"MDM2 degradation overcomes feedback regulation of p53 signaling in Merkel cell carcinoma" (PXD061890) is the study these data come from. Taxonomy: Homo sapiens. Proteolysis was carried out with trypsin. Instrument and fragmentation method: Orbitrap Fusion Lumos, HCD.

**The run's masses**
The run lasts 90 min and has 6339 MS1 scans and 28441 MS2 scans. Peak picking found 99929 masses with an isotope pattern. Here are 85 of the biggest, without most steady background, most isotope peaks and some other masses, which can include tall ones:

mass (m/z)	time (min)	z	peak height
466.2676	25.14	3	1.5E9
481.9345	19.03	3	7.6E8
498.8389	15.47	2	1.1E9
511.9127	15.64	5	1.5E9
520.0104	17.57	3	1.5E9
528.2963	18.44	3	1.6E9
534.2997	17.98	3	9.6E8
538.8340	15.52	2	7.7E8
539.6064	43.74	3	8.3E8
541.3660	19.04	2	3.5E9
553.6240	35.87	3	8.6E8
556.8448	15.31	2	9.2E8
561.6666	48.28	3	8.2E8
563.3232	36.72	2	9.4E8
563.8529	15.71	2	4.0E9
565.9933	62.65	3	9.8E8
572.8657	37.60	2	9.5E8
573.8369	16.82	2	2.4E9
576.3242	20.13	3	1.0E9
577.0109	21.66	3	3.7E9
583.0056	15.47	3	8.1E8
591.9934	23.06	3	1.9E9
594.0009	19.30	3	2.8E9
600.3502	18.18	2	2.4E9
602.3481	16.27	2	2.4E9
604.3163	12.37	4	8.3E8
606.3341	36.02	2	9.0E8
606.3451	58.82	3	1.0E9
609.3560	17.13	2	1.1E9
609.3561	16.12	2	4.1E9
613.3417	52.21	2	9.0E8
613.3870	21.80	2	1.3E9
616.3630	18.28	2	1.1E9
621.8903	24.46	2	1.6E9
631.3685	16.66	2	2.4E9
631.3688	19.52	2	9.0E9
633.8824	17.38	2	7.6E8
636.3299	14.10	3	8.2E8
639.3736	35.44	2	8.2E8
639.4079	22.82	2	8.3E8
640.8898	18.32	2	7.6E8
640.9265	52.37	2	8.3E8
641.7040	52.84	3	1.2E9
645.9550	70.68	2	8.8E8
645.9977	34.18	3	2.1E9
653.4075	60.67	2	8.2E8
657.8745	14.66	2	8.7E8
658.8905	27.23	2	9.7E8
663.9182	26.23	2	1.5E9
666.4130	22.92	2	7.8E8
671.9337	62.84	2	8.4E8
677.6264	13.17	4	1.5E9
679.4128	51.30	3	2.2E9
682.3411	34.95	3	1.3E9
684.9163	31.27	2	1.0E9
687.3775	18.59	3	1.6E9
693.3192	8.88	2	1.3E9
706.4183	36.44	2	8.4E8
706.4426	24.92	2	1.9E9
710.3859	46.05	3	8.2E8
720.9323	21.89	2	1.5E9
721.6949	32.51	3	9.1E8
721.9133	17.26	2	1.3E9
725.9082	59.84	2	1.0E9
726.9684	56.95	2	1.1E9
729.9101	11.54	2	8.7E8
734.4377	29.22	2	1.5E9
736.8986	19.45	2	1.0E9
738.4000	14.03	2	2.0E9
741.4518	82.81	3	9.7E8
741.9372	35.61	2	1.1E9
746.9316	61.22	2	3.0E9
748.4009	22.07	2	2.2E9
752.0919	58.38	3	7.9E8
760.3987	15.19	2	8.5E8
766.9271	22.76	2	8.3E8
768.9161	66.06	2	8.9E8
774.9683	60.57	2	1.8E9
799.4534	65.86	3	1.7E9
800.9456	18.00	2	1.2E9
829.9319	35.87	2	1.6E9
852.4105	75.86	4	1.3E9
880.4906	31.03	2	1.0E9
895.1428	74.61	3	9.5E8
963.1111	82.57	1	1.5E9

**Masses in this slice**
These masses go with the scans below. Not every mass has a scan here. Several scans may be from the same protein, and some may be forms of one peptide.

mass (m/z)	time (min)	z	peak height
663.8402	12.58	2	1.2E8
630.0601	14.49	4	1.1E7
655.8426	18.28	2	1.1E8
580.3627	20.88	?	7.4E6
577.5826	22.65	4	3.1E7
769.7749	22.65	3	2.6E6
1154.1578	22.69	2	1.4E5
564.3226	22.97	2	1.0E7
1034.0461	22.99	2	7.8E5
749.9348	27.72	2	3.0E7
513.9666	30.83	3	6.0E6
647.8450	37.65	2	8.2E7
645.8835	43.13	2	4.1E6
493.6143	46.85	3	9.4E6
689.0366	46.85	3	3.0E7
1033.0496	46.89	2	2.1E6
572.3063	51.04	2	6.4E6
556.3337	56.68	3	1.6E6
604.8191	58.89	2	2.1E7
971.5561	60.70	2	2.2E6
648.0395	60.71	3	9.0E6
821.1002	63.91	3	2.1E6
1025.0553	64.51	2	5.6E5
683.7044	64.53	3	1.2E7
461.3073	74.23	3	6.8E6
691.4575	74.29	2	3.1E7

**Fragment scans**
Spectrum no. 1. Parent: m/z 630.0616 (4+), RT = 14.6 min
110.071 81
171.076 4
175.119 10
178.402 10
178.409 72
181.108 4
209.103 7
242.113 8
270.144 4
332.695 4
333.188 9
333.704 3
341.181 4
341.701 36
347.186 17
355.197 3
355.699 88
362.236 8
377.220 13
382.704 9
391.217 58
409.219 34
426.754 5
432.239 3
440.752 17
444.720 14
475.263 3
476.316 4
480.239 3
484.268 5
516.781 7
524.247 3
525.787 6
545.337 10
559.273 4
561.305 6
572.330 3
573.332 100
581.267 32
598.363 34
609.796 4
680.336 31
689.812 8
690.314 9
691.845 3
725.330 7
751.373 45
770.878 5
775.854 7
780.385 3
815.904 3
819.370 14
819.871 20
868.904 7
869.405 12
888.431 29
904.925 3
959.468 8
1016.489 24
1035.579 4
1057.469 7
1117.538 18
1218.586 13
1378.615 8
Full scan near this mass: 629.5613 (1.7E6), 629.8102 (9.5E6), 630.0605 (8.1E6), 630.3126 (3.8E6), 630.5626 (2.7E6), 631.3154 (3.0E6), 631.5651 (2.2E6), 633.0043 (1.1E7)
Ions assigned: y1 (175.119); y3 (409.219); y4 (524.247); y5 (581.267); y6 (680.336); y7 (751.373); y8 (888.431); y8++ (444.720); y9 (959.468); y9++ (480.239); y10 (1016.489); y11 (1117.538); y11++ (559.273); y12 (1218.586); y12++ (609.796); y13 (1378.615); y13++ (689.812); y14++ (725.330); y15++ (775.854); y16++ (819.370); y17++ (868.904); b1 (362.236); b3 (573.332); b4++ (355.699); b5++ (391.217); b6++ (440.752); b7++ (484.268); b4-NH3++ (347.186); b5-NH3++ (382.704); b6-NH3++ (432.239); b7-H2O++ (475.263); b8-H2O++ (525.787); b9-H2O++ (561.305); b11-H2O++ (691.845); b13-H2O++ (770.878); a3 (545.337); internal-HA-CO (181.108); internal-HA (209.103); H immonium (110.071); y13++ isotope (690.314); y16++ isotope (819.871); y17++ isotope (869.405)
Rank 1: [TMTpro]-GPNHAVSTAC[Carbamidomethyl]TTGAHAVGDSFR - 99%
From: 3-oxoacyl-[acyl-carrier-protein] synthase, mitochondrial (OXSM, Q9NWU1)

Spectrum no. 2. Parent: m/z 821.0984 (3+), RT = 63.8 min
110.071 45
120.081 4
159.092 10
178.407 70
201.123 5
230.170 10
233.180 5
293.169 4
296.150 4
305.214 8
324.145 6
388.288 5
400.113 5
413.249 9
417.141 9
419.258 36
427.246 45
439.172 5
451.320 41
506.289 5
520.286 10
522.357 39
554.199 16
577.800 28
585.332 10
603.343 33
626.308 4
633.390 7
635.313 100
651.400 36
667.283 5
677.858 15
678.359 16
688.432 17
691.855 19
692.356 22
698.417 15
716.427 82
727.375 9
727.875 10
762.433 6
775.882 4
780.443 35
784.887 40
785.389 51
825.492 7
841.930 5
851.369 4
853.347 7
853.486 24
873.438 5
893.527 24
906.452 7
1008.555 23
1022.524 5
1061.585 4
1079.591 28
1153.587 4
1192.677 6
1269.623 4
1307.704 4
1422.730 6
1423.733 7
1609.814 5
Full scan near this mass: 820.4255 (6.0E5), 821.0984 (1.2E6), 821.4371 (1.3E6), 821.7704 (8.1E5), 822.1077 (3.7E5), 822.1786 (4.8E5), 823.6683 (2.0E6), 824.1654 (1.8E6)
Ions assigned: y1 (451.320); y2 (522.357); y3 (651.400); y4 (780.443); y5 (893.527); y6 (1008.555); y7 (1079.591); y8 (1192.677); y9 (1307.704); y10 (1422.730); y12++ (873.438); b1 (419.258); b3 (603.343); b4 (716.427); b5 (853.486); b5++ (427.246); b6++ (520.286); b7++ (577.800); b8 (1269.623); b8++ (635.313); b9++ (691.855); b10++ (727.375); b11++ (784.887); y3-H2O (633.390); y4-H2O (762.433); y7-H2O (1061.585); b3-H2O (585.332); b4-H2O (698.417); b8-H2O++ (626.308); b11-H2O++ (775.882); a4 (688.432); a5 (825.492); internal-SI (201.123); internal-HW-CO (296.150); internal-HW (324.145); internal-WDD (417.141); internal-HWD (439.172); internal-HWDD (554.199); H immonium (110.071); W immonium (159.092); tag ion (305.214); b9++ isotope (692.356); b10++ isotope (727.875); b11++ isotope (785.389); y10 isotope (1423.733)
Rank 1: [TMTpro]-NPSIHWDDIADLEEAK[TMTpro] - 99%
From: Katanin p60 ATPase-containing subunit A-like 1 (KATNAL1, Q9BW62)

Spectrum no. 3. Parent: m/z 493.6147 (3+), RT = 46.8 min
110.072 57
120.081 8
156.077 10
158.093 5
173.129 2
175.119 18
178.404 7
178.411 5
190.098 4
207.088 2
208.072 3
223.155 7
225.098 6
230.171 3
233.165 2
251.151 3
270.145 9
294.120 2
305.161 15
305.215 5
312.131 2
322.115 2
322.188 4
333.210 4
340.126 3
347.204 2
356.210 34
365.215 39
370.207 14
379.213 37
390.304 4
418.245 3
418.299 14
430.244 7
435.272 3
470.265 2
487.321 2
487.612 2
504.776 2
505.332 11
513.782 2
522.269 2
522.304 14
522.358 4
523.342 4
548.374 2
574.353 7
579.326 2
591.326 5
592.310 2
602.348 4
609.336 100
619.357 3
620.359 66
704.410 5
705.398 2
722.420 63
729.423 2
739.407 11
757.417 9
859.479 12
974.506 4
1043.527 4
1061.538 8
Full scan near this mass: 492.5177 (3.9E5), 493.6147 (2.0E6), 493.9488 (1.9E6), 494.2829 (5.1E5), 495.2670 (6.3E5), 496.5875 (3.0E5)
Ions assigned: y1 (175.119); y2 (322.188); y3 (435.272); y4 (522.304); y5 (609.336); y6 (722.420); y7 (859.479); y7++ (430.244); y8 (974.506); y9 (1061.538); b1 (418.299); b2 (505.332); b3 (620.359); b4 (757.417); b4++ (379.213); b8++ (579.326); y1-NH3 (158.093); y2-NH3 (305.161); y3-NH3 (418.245); y5-H2O (591.326); y5-NH3 (592.310); y6-H2O (704.410); y6-NH3 (705.398); y9-H2O (1043.527); y9-H2O++ (522.269); b2-H2O (487.321); b3-H2O (602.348); b4-H2O (739.407); b4-H2O++ (370.207); b6-H2O++ (470.265); b7-H2O++ (513.782); a1 (390.304); a4 (729.423); precursor-H2O+++ (487.612); internal-HI-CO (223.155); internal-HI (251.151); internal-SN[Deamidated]H-H2O (322.115); internal-SN[Deamidated]H (340.126); H immonium (110.072); F immonium (120.081); tag ion (305.215)
Rank 1: [TMTpro]-LSN[Deamidated]HISSLFR - 99%
From: Glucose-6-phosphate 1-dehydrogenase (G6PD, P11413)

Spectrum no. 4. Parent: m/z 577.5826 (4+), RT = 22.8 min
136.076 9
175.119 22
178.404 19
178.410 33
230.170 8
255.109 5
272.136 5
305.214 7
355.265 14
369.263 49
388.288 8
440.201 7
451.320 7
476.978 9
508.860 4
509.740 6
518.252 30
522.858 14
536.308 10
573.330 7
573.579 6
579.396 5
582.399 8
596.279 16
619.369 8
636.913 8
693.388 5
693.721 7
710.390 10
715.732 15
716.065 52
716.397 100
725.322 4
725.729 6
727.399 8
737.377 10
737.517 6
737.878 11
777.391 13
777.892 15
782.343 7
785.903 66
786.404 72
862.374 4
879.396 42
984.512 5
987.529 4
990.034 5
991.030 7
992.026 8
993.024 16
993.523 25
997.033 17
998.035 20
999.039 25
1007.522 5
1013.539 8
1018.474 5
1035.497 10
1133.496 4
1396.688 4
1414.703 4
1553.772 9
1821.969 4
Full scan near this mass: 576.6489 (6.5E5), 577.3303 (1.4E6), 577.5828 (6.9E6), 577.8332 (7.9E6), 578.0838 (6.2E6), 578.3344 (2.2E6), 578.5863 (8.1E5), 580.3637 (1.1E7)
Ions assigned: y1 (175.119); y5 (596.279); y6 (725.322); y7 (782.343); y8 (879.396); y8++ (440.201); y9 (1035.497); y9++ (518.252); y13++ (737.377); y14++ (785.903); b1 (737.517); b1++ (369.263); b4++ (522.858); b5++ (579.396); b6++ (636.913); b7+++ (476.978); b12+++ (619.369); y2-NH3 (272.136); y8-NH3 (862.374); y9-NH3 (1018.474); y9-NH3++ (509.740); y10-NH3 (1133.496); y14-NH3 (1553.772); y14-NH3++ (777.391); precursor-NH3++++ (573.330); internal-PPLLD (536.308); Y immonium (136.076); tag ion (305.214); precursor-NH3++++ isotope (573.579); y13++ isotope (737.878); y14-NH3++ isotope (777.892); y14++ isotope (786.404)
Rank 1: [TMTpro]-K[TMTpro]PPLLDRPGEGSYNR - 99%
From: Periphilin-1 (PPHLN1, Q8NEY8)

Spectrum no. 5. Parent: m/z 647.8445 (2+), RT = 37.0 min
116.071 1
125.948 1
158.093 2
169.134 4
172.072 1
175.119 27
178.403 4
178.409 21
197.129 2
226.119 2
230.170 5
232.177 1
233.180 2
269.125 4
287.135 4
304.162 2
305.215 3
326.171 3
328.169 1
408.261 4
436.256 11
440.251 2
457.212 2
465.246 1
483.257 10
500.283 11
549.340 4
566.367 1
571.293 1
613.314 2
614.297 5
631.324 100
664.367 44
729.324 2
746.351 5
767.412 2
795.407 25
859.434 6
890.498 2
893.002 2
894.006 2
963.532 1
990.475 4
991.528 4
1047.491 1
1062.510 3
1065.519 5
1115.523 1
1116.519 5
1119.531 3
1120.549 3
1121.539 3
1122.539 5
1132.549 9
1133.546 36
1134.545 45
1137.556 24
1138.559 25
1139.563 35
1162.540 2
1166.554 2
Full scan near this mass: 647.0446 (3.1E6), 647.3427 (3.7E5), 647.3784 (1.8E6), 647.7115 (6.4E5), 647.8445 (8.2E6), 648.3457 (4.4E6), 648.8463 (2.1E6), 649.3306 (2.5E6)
Ions assigned: y1 (175.119); y2 (304.162); y4 (500.283); y5 (631.324); y6 (746.351); y7 (859.434); b1 (436.256); b2 (549.340); b3 (664.367); b4 (795.407); b6 (991.528); y1-NH3 (158.093); y2-NH3 (287.135); y4-NH3 (483.257); y5-H2O (613.314); y5-NH3 (614.297); y6-NH3 (729.324); a1 (408.261); a4 (767.412); a6 (963.532); internal-PV-CO (169.134); internal-PV (197.129); internal-PVE (326.171); internal-MPV (328.169); internal-IDMP (457.212); tag ion (305.215)
Rank 1: [TMTpro]-MIDMPVER - 99%
From: RNA-binding protein with serine-rich domain 1 (RNPS1, Q15287)

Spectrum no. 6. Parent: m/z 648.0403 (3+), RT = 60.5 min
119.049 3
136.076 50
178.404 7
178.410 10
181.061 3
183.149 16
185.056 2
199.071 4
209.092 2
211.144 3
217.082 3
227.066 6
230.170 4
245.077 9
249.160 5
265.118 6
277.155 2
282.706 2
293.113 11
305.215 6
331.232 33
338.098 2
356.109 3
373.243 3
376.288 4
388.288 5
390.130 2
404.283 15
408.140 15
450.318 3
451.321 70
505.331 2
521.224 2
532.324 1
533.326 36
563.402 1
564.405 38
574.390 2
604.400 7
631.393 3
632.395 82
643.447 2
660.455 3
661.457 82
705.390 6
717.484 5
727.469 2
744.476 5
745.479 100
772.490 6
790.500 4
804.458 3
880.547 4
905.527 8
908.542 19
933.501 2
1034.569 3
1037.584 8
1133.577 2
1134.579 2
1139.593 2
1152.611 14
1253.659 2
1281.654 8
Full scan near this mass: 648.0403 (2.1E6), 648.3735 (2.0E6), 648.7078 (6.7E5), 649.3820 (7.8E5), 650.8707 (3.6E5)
Ions assigned: y1 (451.321); y2 (564.405); y2++ (282.706); y3 (661.457); y3++ (331.232); y4 (790.500); y5 (905.527); y6 (1034.569); y9++ (705.390); b1 (404.283); b2 (533.326); b3 (632.395); b4 (745.479); b5 (908.542); b6 (1037.584); b7 (1152.611); b8 (1281.654); y3-H2O (643.447); y4-H2O (772.490); b4-H2O (727.469); a1 (376.288); a2 (505.331); a3 (604.400); a4 (717.484); a5 (880.547); a8 (1253.659); internal-PL-CO (183.149); internal-PL (211.144); internal-ED-CO (217.082); internal-ED-H2O (227.066); internal-ED (245.077); internal-LY-CO (249.160); internal-YE-CO (265.118); internal-LY (277.155); internal-YE (293.113); internal-YED-H2O (390.130); internal-YED (408.140); internal-LYED (521.224); Y immonium (136.076); tag ion (305.215)
Rank 1: [TMTpro]-VEVLYEDEPLK[TMTpro] - 99%
From: Polycomb group RING finger protein 2 (PCGF2, P35227)

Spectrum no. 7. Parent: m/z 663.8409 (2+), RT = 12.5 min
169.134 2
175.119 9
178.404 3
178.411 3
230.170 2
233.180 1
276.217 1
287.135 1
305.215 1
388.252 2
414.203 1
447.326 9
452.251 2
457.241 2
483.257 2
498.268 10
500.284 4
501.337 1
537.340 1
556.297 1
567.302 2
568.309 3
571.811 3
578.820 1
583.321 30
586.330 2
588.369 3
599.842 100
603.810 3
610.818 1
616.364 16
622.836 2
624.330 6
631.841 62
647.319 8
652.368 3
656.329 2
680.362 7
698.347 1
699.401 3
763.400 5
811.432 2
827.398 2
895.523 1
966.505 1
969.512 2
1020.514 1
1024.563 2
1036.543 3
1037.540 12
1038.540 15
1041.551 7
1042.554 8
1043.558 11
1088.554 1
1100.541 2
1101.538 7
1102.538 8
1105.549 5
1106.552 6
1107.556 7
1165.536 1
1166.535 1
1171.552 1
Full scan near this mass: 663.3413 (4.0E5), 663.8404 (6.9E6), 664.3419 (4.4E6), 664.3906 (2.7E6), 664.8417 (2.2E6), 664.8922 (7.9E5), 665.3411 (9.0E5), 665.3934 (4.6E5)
Compared with scan 5, this peptide measures about 31.99 Da heavier. The peaks in common include scan 5's y1 and y4. Moved by the same mass: that scan's b4 to 827.398.
Ions assigned: y1 (175.119); y4 (500.284); y5 (647.319); b1 (452.251); b3 (680.362); b4 (827.398); y2-NH3 (287.135); y4-NH3 (483.257); y5-CH4SO (583.321); y6-CH4SO (698.347); y7-CH4SO (811.432); b2-CH4SO (501.337); b3-CH4SO (616.364); b4-CH4SO (763.400); a2 (537.340); a3 (652.368); precursor-CH4SO++ (631.841); tag ion (305.215)
Rank 1: [TMTpro]-M[Oxidation]IDM[Oxidation]PVER - 90%
From: RNA-binding protein with serine-rich domain 1 (RNPS1, Q15287)

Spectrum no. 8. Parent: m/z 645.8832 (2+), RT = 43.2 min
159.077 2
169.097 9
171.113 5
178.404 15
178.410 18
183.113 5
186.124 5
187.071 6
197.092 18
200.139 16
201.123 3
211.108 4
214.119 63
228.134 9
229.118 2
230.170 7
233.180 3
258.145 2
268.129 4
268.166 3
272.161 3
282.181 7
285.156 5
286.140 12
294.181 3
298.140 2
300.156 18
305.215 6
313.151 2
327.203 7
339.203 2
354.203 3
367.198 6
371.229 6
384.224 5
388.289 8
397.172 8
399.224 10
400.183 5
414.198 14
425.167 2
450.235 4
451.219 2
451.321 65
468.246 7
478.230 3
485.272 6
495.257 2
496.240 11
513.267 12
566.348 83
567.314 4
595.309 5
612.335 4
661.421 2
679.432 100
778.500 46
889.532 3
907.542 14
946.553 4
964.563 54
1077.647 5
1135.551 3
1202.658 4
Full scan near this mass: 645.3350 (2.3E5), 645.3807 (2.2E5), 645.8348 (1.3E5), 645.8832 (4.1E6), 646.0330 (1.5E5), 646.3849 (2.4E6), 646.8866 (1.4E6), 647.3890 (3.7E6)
Ions assigned: y1 (451.321); y2 (566.348); y3 (679.432); y4 (778.500); y5 (907.542); y6 (964.563); y7 (1077.647); b2 (214.119); b3 (327.203); b4 (384.224); b5 (513.267); b6 (612.335); y3-H2O (661.421); y5-H2O (889.532); y6-H2O (946.553); b2-NH3 (197.092); b4-NH3 (367.198); b5-H2O (495.257); b5-NH3 (496.240); b6-NH3 (595.309); a2 (186.124); a5 (485.272); internal-GE-CO (159.077); internal-IG (171.113); internal-GE (187.071); internal-NI-CO (200.139); internal-EV-CO (201.123); internal-EV-H2O (211.108); internal-NI (228.134); internal-EV (229.118); internal-GEV-H2O (268.129); internal-NIG (285.156); internal-GEV (286.140); internal-IGE (300.156); internal-IGEV (399.224); internal-NIGE (414.198); tag ion (305.215)
Rank 1: VNIGEVLDK[TMTpro] - 99%
From: Serine/threonine-protein kinase PRP4 homolog (PRP4K, Q13523)

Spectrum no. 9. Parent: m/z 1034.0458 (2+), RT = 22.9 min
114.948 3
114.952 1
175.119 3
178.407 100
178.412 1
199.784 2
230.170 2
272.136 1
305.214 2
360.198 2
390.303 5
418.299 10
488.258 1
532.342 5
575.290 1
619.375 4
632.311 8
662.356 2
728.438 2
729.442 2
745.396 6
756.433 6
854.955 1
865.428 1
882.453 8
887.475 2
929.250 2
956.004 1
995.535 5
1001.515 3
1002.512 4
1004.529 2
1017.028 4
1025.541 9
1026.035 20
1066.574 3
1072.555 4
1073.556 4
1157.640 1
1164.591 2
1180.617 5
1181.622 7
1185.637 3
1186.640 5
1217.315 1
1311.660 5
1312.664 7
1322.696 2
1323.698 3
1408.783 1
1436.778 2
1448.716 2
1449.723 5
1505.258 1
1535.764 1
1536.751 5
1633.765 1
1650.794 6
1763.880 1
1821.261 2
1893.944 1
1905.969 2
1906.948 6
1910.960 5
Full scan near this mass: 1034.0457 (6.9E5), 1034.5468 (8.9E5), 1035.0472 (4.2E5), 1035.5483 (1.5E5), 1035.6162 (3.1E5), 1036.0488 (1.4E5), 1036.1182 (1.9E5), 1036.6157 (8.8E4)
Ions assigned: y1 (175.119); y3 (360.198); y4 (488.258); y5 (575.290); y6 (632.311); y7 (745.396); y8 (882.453); y9 (995.535); y10 (1066.574); y11 (1180.617); y12 (1311.660); y13 (1448.716); b1 (418.299); b2 (532.342); b3 (619.375); b4 (756.433); b5 (887.475); b6 (1001.515); b7 (1072.555); b8 (1185.637); b9 (1322.696); y2-NH3 (272.136); y8-NH3 (865.428); a1 (390.303); a4 (728.438); a8 (1157.640); precursor-NH3++ (1025.541); tag ion (305.214); b6 isotope (1002.512); precursor-NH3++ isotope (1026.035); b7 isotope (1073.556); b8 isotope (1186.640); y12 isotope (1312.664)
Rank 1: [TMTpro]-LNSHMNALHLGSQANR - 99%
From: Glucose-6-phosphate 1-dehydrogenase (G6PD, P11413)

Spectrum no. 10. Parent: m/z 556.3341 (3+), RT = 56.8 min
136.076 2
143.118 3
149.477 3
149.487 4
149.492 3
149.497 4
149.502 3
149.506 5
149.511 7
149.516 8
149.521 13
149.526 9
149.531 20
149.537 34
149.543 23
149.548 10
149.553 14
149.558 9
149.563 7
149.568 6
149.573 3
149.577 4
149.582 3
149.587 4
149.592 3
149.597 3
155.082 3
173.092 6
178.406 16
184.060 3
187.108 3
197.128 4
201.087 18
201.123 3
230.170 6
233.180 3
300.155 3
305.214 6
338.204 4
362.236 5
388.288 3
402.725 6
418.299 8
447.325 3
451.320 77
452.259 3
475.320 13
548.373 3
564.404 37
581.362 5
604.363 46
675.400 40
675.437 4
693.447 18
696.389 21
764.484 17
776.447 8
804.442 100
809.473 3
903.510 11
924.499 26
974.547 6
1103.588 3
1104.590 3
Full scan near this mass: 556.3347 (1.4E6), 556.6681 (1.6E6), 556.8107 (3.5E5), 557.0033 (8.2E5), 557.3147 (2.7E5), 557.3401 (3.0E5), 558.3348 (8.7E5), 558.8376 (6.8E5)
Ions assigned: y1 (451.320); y2 (564.404); y3 (693.447); y4 (764.484); b1 (362.236); b2 (475.320); b3 (604.363); b4 (675.400); b5 (804.442); b6 (903.510); b7 (974.547); b8 (1103.588); y3-H2O (675.437); a2 (447.325); a5 (776.447); internal-EA-CO (173.092); internal-EA (201.087); internal-AEV (300.155); tag ion (305.214); b8 isotope (1104.590)
Rank 1: [TMTpro]-GLEAEVAELK[TMTpro] - 99%
From: Centrosomal protein of 83 kDa (CEP83, Q9Y592)

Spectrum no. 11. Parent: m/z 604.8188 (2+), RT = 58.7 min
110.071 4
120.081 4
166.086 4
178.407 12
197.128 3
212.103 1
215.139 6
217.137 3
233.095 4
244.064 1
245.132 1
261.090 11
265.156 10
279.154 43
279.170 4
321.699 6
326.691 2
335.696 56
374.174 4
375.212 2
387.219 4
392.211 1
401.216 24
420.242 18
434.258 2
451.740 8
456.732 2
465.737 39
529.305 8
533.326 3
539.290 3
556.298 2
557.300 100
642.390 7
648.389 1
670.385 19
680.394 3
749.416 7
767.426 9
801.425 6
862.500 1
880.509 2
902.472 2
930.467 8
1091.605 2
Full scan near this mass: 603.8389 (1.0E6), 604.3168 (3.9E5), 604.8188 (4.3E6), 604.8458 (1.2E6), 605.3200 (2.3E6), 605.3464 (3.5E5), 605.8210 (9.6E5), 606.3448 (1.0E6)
Ions assigned: y1 (166.086); y2 (279.170); b1 (420.242); b2 (557.300); b3 (670.385); b4 (801.425); b4++ (401.216); b5 (930.467); b5++ (465.737); b2-H2O (539.290); b4-H2O++ (392.211); b5-H2O++ (456.732); a2 (529.305); a3 (642.390); a5 (902.472); internal-IM-CO (217.137); internal-ME-CO (233.095); internal-IM (245.132); internal-ME (261.090); internal-IME (374.174); H immonium (110.071); F immonium (120.081)
Rank 1: [TMTpro]-DHIMEIF - 99%
From: RNA-binding protein with serine-rich domain 1 (RNPS1, Q15287)

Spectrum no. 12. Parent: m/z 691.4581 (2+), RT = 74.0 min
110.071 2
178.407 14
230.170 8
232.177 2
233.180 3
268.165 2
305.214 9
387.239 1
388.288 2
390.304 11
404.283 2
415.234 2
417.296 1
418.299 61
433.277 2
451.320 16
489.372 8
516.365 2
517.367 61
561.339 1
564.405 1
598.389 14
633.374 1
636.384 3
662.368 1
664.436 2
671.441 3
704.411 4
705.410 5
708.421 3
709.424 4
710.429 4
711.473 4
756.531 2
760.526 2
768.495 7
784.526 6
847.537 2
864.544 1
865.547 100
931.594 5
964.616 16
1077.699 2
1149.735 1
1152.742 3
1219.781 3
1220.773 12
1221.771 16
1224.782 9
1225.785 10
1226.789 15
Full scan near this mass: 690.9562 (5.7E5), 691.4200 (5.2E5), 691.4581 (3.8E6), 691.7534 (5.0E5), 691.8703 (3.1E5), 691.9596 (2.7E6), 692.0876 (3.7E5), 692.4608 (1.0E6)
Ions assigned: y1 (451.320); y2 (598.389); y3 (711.473); y4 (768.495); y5 (865.547); y5++ (433.277); y6 (964.616); b1 (418.299); b2 (517.367); b4 (671.441); b5 (784.526); b6 (931.594); a1 (390.304); a2 (489.372); a5 (756.531); internal-PGL (268.165); internal-PGLF (415.234); tag ion (305.214)
Rank 1: [TMTpro]-LVPGLFK[TMTpro] - 99%
From: Polycomb group RING finger protein 2 (PCGF2, P35227) (or a close relative)

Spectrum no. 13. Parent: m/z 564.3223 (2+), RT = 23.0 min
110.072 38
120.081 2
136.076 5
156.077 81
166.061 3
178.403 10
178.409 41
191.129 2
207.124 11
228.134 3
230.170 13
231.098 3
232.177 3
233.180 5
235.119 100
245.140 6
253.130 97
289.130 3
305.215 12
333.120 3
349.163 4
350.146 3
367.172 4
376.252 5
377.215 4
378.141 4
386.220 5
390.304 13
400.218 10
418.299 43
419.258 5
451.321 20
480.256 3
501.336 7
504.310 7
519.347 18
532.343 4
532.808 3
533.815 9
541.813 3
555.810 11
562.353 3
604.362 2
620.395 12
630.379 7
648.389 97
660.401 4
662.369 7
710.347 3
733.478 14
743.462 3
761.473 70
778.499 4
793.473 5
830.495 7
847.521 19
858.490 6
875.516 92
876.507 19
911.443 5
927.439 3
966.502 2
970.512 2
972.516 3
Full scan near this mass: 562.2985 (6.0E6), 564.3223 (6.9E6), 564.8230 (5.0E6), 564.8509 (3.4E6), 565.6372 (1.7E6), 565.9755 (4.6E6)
Ions assigned: y1 (156.077); y2 (253.130); y3 (367.172); y4 (480.256); y6 (710.347); b1 (418.299); b2 (519.347); b3 (648.389); b4 (761.473); b5 (875.516); y2-H2O (235.119); y3-H2O (349.163); y3-NH3 (350.146); b2-H2O (501.336); b3-H2O (630.379); b4-H2O (743.462); b5-NH3 (858.490); a1 (390.304); a3 (620.395); a4 (733.478); a5 (847.521); precursor-NH3++ (555.810); internal-LN (228.134); internal-TE (231.098); H immonium (110.072); tag ion (305.215)
Rank 1: [TMTpro]-ITELNPH - 99%
From: Polycomb group RING finger protein 2 (PCGF2, P35227) (or a close relative)

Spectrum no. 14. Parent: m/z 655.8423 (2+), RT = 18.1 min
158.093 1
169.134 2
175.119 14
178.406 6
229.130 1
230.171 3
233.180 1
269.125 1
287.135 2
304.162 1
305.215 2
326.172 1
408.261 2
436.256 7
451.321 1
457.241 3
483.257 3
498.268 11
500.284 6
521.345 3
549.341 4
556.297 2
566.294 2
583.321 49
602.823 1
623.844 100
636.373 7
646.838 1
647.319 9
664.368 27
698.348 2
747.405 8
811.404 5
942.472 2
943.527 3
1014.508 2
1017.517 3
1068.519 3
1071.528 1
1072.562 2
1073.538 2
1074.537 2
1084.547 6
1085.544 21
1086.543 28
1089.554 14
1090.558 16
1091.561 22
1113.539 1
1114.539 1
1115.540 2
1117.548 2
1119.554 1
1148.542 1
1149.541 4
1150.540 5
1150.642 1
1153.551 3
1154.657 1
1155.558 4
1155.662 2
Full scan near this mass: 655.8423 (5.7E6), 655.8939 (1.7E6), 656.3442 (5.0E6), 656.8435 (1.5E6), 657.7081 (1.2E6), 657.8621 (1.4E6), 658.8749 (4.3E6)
Compared with scan 7, this peptide measures about 16.00 Da lighter. The peaks in common include that scan's y1, y4 and y5. Shifted by that mass: scan 7's b1 to 436.256, b3 to 664.368, b4 to 811.404.
Ions assigned: y1 (175.119); y2 (304.162); y4 (500.284); y5 (647.319); b1 (436.256); b2 (549.341); b3 (664.368); b4 (811.404); y1-NH3 (158.093); y2-NH3 (287.135); y4-NH3 (483.257); y5-CH4SO (583.321); y6-CH4SO (698.348); b4-CH4SO (747.405); b6-CH4SO (943.527); b7-CH4SO (1072.562); a1 (408.261); a2 (521.345); a3 (636.373); precursor-CH4SO++ (623.844); precursor-H2O++ (646.838); internal-PVE (326.172); tag ion (305.215)
Rank 1: [TMTpro]-MIDM[Oxidation]PVER - 99%
From: RNA-binding protein with serine-rich domain 1 (RNPS1, Q15287)

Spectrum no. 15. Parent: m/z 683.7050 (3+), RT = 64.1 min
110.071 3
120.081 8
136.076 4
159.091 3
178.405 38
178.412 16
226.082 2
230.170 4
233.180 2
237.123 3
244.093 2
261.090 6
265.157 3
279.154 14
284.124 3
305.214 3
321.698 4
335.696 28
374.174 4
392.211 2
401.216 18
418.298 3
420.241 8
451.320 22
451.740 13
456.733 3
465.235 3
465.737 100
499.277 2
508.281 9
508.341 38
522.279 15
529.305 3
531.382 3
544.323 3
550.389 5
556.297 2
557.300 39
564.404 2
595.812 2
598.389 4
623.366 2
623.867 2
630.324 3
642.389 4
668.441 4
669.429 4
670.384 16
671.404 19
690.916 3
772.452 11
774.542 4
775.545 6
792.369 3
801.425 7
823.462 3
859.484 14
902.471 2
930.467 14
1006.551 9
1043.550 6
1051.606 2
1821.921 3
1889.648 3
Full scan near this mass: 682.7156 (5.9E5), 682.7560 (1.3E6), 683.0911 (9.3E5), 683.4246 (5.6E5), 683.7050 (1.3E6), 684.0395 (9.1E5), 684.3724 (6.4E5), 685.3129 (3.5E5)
Relative to scan 11, this peptide measures about 840.47 Da heavier. Recurring here: scan 11's b1, b2, b3, b4, b4++, b5 and b5++. Moved by the same mass: scan 11's y1 to 1006.551 (y6 here).
Ions assigned: y1 (451.320); y2 (508.341); y3 (671.404); y4 (772.452); y5 (859.484); y6 (1006.551); b1 (420.241); b2 (557.300); b2++ (279.154); b3 (670.384); b3++ (335.696); b4 (801.425); b4++ (401.216); b5 (930.467); b5++ (465.737); b6 (1043.550); b6++ (522.279); b7++ (595.812); b4-H2O++ (392.211); b5-H2O++ (456.733); b8-H2O++ (630.324); a2 (529.305); a3 (642.389); a5 (902.471); internal-ME (261.090); internal-IME (374.174); H immonium (110.071); F immonium (120.081); Y immonium (136.076); tag ion (305.214)
Rank 1: [TMTpro]-DHIMEIFSTYGK[TMTpro] - 99%
From: RNA-binding protein with serine-rich domain 1 (RNPS1, Q15287)

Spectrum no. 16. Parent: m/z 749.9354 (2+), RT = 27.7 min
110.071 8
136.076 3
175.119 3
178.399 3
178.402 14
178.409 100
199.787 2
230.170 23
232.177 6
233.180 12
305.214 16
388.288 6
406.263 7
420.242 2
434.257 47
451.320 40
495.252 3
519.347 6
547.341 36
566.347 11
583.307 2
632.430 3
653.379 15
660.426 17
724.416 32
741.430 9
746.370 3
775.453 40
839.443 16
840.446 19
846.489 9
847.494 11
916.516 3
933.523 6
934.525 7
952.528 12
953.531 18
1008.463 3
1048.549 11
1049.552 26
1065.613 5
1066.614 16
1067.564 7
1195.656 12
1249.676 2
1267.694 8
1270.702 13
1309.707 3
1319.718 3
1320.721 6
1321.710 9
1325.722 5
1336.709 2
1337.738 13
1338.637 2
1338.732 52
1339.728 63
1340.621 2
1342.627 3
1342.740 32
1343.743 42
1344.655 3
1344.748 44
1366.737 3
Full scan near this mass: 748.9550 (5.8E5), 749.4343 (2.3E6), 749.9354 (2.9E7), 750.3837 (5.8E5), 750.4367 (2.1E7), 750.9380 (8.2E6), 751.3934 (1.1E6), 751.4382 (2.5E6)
Ions assigned: y1 (451.320); y2 (566.347); y3 (653.379); y4 (724.416); y5 (839.443); y6 (952.528); y7 (1065.613); b1 (434.257); b2 (547.341); b3 (660.426); b4 (775.453); b5 (846.489); b6 (933.523); b7 (1048.549); y6-H2O (934.525); a1 (406.263); a2 (519.347); a3 (632.430); tag ion (305.214)
Rank 1: [TMTpro]-EIIDASDK[TMTpro] - 99%
From: Serine/threonine-protein kinase PRP4 homolog (PRP4K, Q13523)

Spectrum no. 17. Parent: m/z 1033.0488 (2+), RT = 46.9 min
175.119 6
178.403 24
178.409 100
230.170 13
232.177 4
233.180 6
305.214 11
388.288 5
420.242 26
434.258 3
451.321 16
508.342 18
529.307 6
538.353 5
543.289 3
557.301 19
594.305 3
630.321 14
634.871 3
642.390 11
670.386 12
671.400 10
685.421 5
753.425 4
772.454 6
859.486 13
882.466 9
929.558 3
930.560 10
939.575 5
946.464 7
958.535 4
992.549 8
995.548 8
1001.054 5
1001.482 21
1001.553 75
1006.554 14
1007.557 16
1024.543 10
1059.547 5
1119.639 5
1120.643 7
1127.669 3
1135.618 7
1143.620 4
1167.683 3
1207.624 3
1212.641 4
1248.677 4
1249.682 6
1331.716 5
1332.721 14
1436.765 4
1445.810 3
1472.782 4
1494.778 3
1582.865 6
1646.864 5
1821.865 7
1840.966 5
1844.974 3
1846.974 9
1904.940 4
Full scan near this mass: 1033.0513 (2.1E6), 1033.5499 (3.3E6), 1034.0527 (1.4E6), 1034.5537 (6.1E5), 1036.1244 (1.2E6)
Relative to scan 15, this peptide measures about 15.99 Da heavier. The peaks in common include that scan's b2, b3, y1, y2, y3, y4, y5 and y6. Shifted by that mass: that scan's b5 to 946.464, b6 to 1059.547.
Ions assigned: y1 (451.321); y2 (508.342); y3 (671.400); y4 (772.454); y5 (859.486); y6 (1006.554); y7 (1119.639); y8 (1248.677); b1 (420.242); b2 (557.301); b3 (670.386); b5 (946.464); b6 (1059.547); y9-CH4SO (1331.716); b4-CH4SO (753.425); b5-CH4SO (882.466); b6-CH4SO (995.548); a2 (529.307); a3 (642.390); precursor-CH4SO++ (1001.054); precursor-NH3++ (1024.543); tag ion (305.214); y6 isotope (1007.557)
Rank 1: [TMTpro]-DHIM[Oxidation]EIFSTYGK[TMTpro] - 99%
From: RNA-binding protein with serine-rich domain 1 (RNPS1, Q15287)

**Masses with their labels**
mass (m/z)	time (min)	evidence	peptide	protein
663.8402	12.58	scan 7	[TMTpro]-M[Oxidation]IDM[Oxidation]PVER	RNPS1
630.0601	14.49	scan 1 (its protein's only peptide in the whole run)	[TMTpro]-GPNHAVSTAC[Carbamidomethyl]TTGAHAVGDSFR	OXSM (rests on one peptide)
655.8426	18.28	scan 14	[TMTpro]-MIDM[Oxidation]PVER	RNPS1
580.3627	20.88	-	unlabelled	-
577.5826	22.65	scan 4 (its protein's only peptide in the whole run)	[TMTpro]-K[TMTpro]PPLLDRPGEGSYNR	PPHLN1 (rests on one peptide)
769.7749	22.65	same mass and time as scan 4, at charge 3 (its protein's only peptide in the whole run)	[TMTpro]-K[TMTpro]PPLLDRPGEGSYNR	PPHLN1 (rests on one peptide)
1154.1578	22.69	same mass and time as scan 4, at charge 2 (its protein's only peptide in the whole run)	[TMTpro]-K[TMTpro]PPLLDRPGEGSYNR	PPHLN1 (rests on one peptide)
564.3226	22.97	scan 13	[TMTpro]-ITELNPH	PCGF2 (or a close relative)
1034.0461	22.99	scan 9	[TMTpro]-LNSHMNALHLGSQANR	G6PD
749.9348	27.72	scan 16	[TMTpro]-EIIDASDK[TMTpro]	PRP4K
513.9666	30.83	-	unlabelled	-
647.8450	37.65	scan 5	[TMTpro]-MIDMPVER	RNPS1
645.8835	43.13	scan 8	VNIGEVLDK[TMTpro]	PRP4K
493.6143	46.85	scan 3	[TMTpro]-LSN[Deamidated]HISSLFR	G6PD
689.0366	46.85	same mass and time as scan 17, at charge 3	[TMTpro]-DHIM[Oxidation]EIFSTYGK[TMTpro]	RNPS1
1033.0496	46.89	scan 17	[TMTpro]-DHIM[Oxidation]EIFSTYGK[TMTpro]	RNPS1
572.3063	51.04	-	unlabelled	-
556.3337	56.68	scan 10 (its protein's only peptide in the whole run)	[TMTpro]-GLEAEVAELK[TMTpro]	CEP83 (rests on one peptide)
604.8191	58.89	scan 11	[TMTpro]-DHIMEIF	RNPS1
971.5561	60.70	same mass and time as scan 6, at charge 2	[TMTpro]-VEVLYEDEPLK[TMTpro]	PCGF2
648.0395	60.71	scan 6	[TMTpro]-VEVLYEDEPLK[TMTpro]	PCGF2
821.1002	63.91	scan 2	[TMTpro]-NPSIHWDDIADLEEAK[TMTpro]	KATNAL1
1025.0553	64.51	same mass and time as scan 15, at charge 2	[TMTpro]-DHIMEIFSTYGK[TMTpro]	RNPS1
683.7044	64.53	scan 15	[TMTpro]-DHIMEIFSTYGK[TMTpro]	RNPS1
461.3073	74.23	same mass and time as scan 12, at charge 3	[TMTpro]-LVPGLFK[TMTpro]	PCGF2 (or a close relative)
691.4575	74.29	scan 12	[TMTpro]-LVPGLFK[TMTpro]	PCGF2 (or a close relative)

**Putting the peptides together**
- Scans 3 and 9: 2 peptides of Glucose-6-phosphate 1-dehydrogenase (G6PD, P11413). These scans cover residues 121-136 and 183-192 of its 515 residues.
- Scans 5, 7, 11, 14, 15 and 17: 3 peptides of RNA-binding protein with serine-rich domain 1 (RNPS1, Q15287). These scans cover residues 175-186 and 189-196 of its 305 residues.
- Scans 6, 12 and 13: 3 peptides of Polycomb group RING finger protein 2 (PCGF2, P35227). These scans cover residues 9-15, 82-88 and 193-203 of its 344 residues. 2 of the peptides could also come from a close relative.
- Scans 8 and 16: 2 peptides of Serine/threonine-protein kinase PRP4 homolog (PRP4K, Q13523). These scans cover residues 82-89 and 677-685 of its 1007 residues.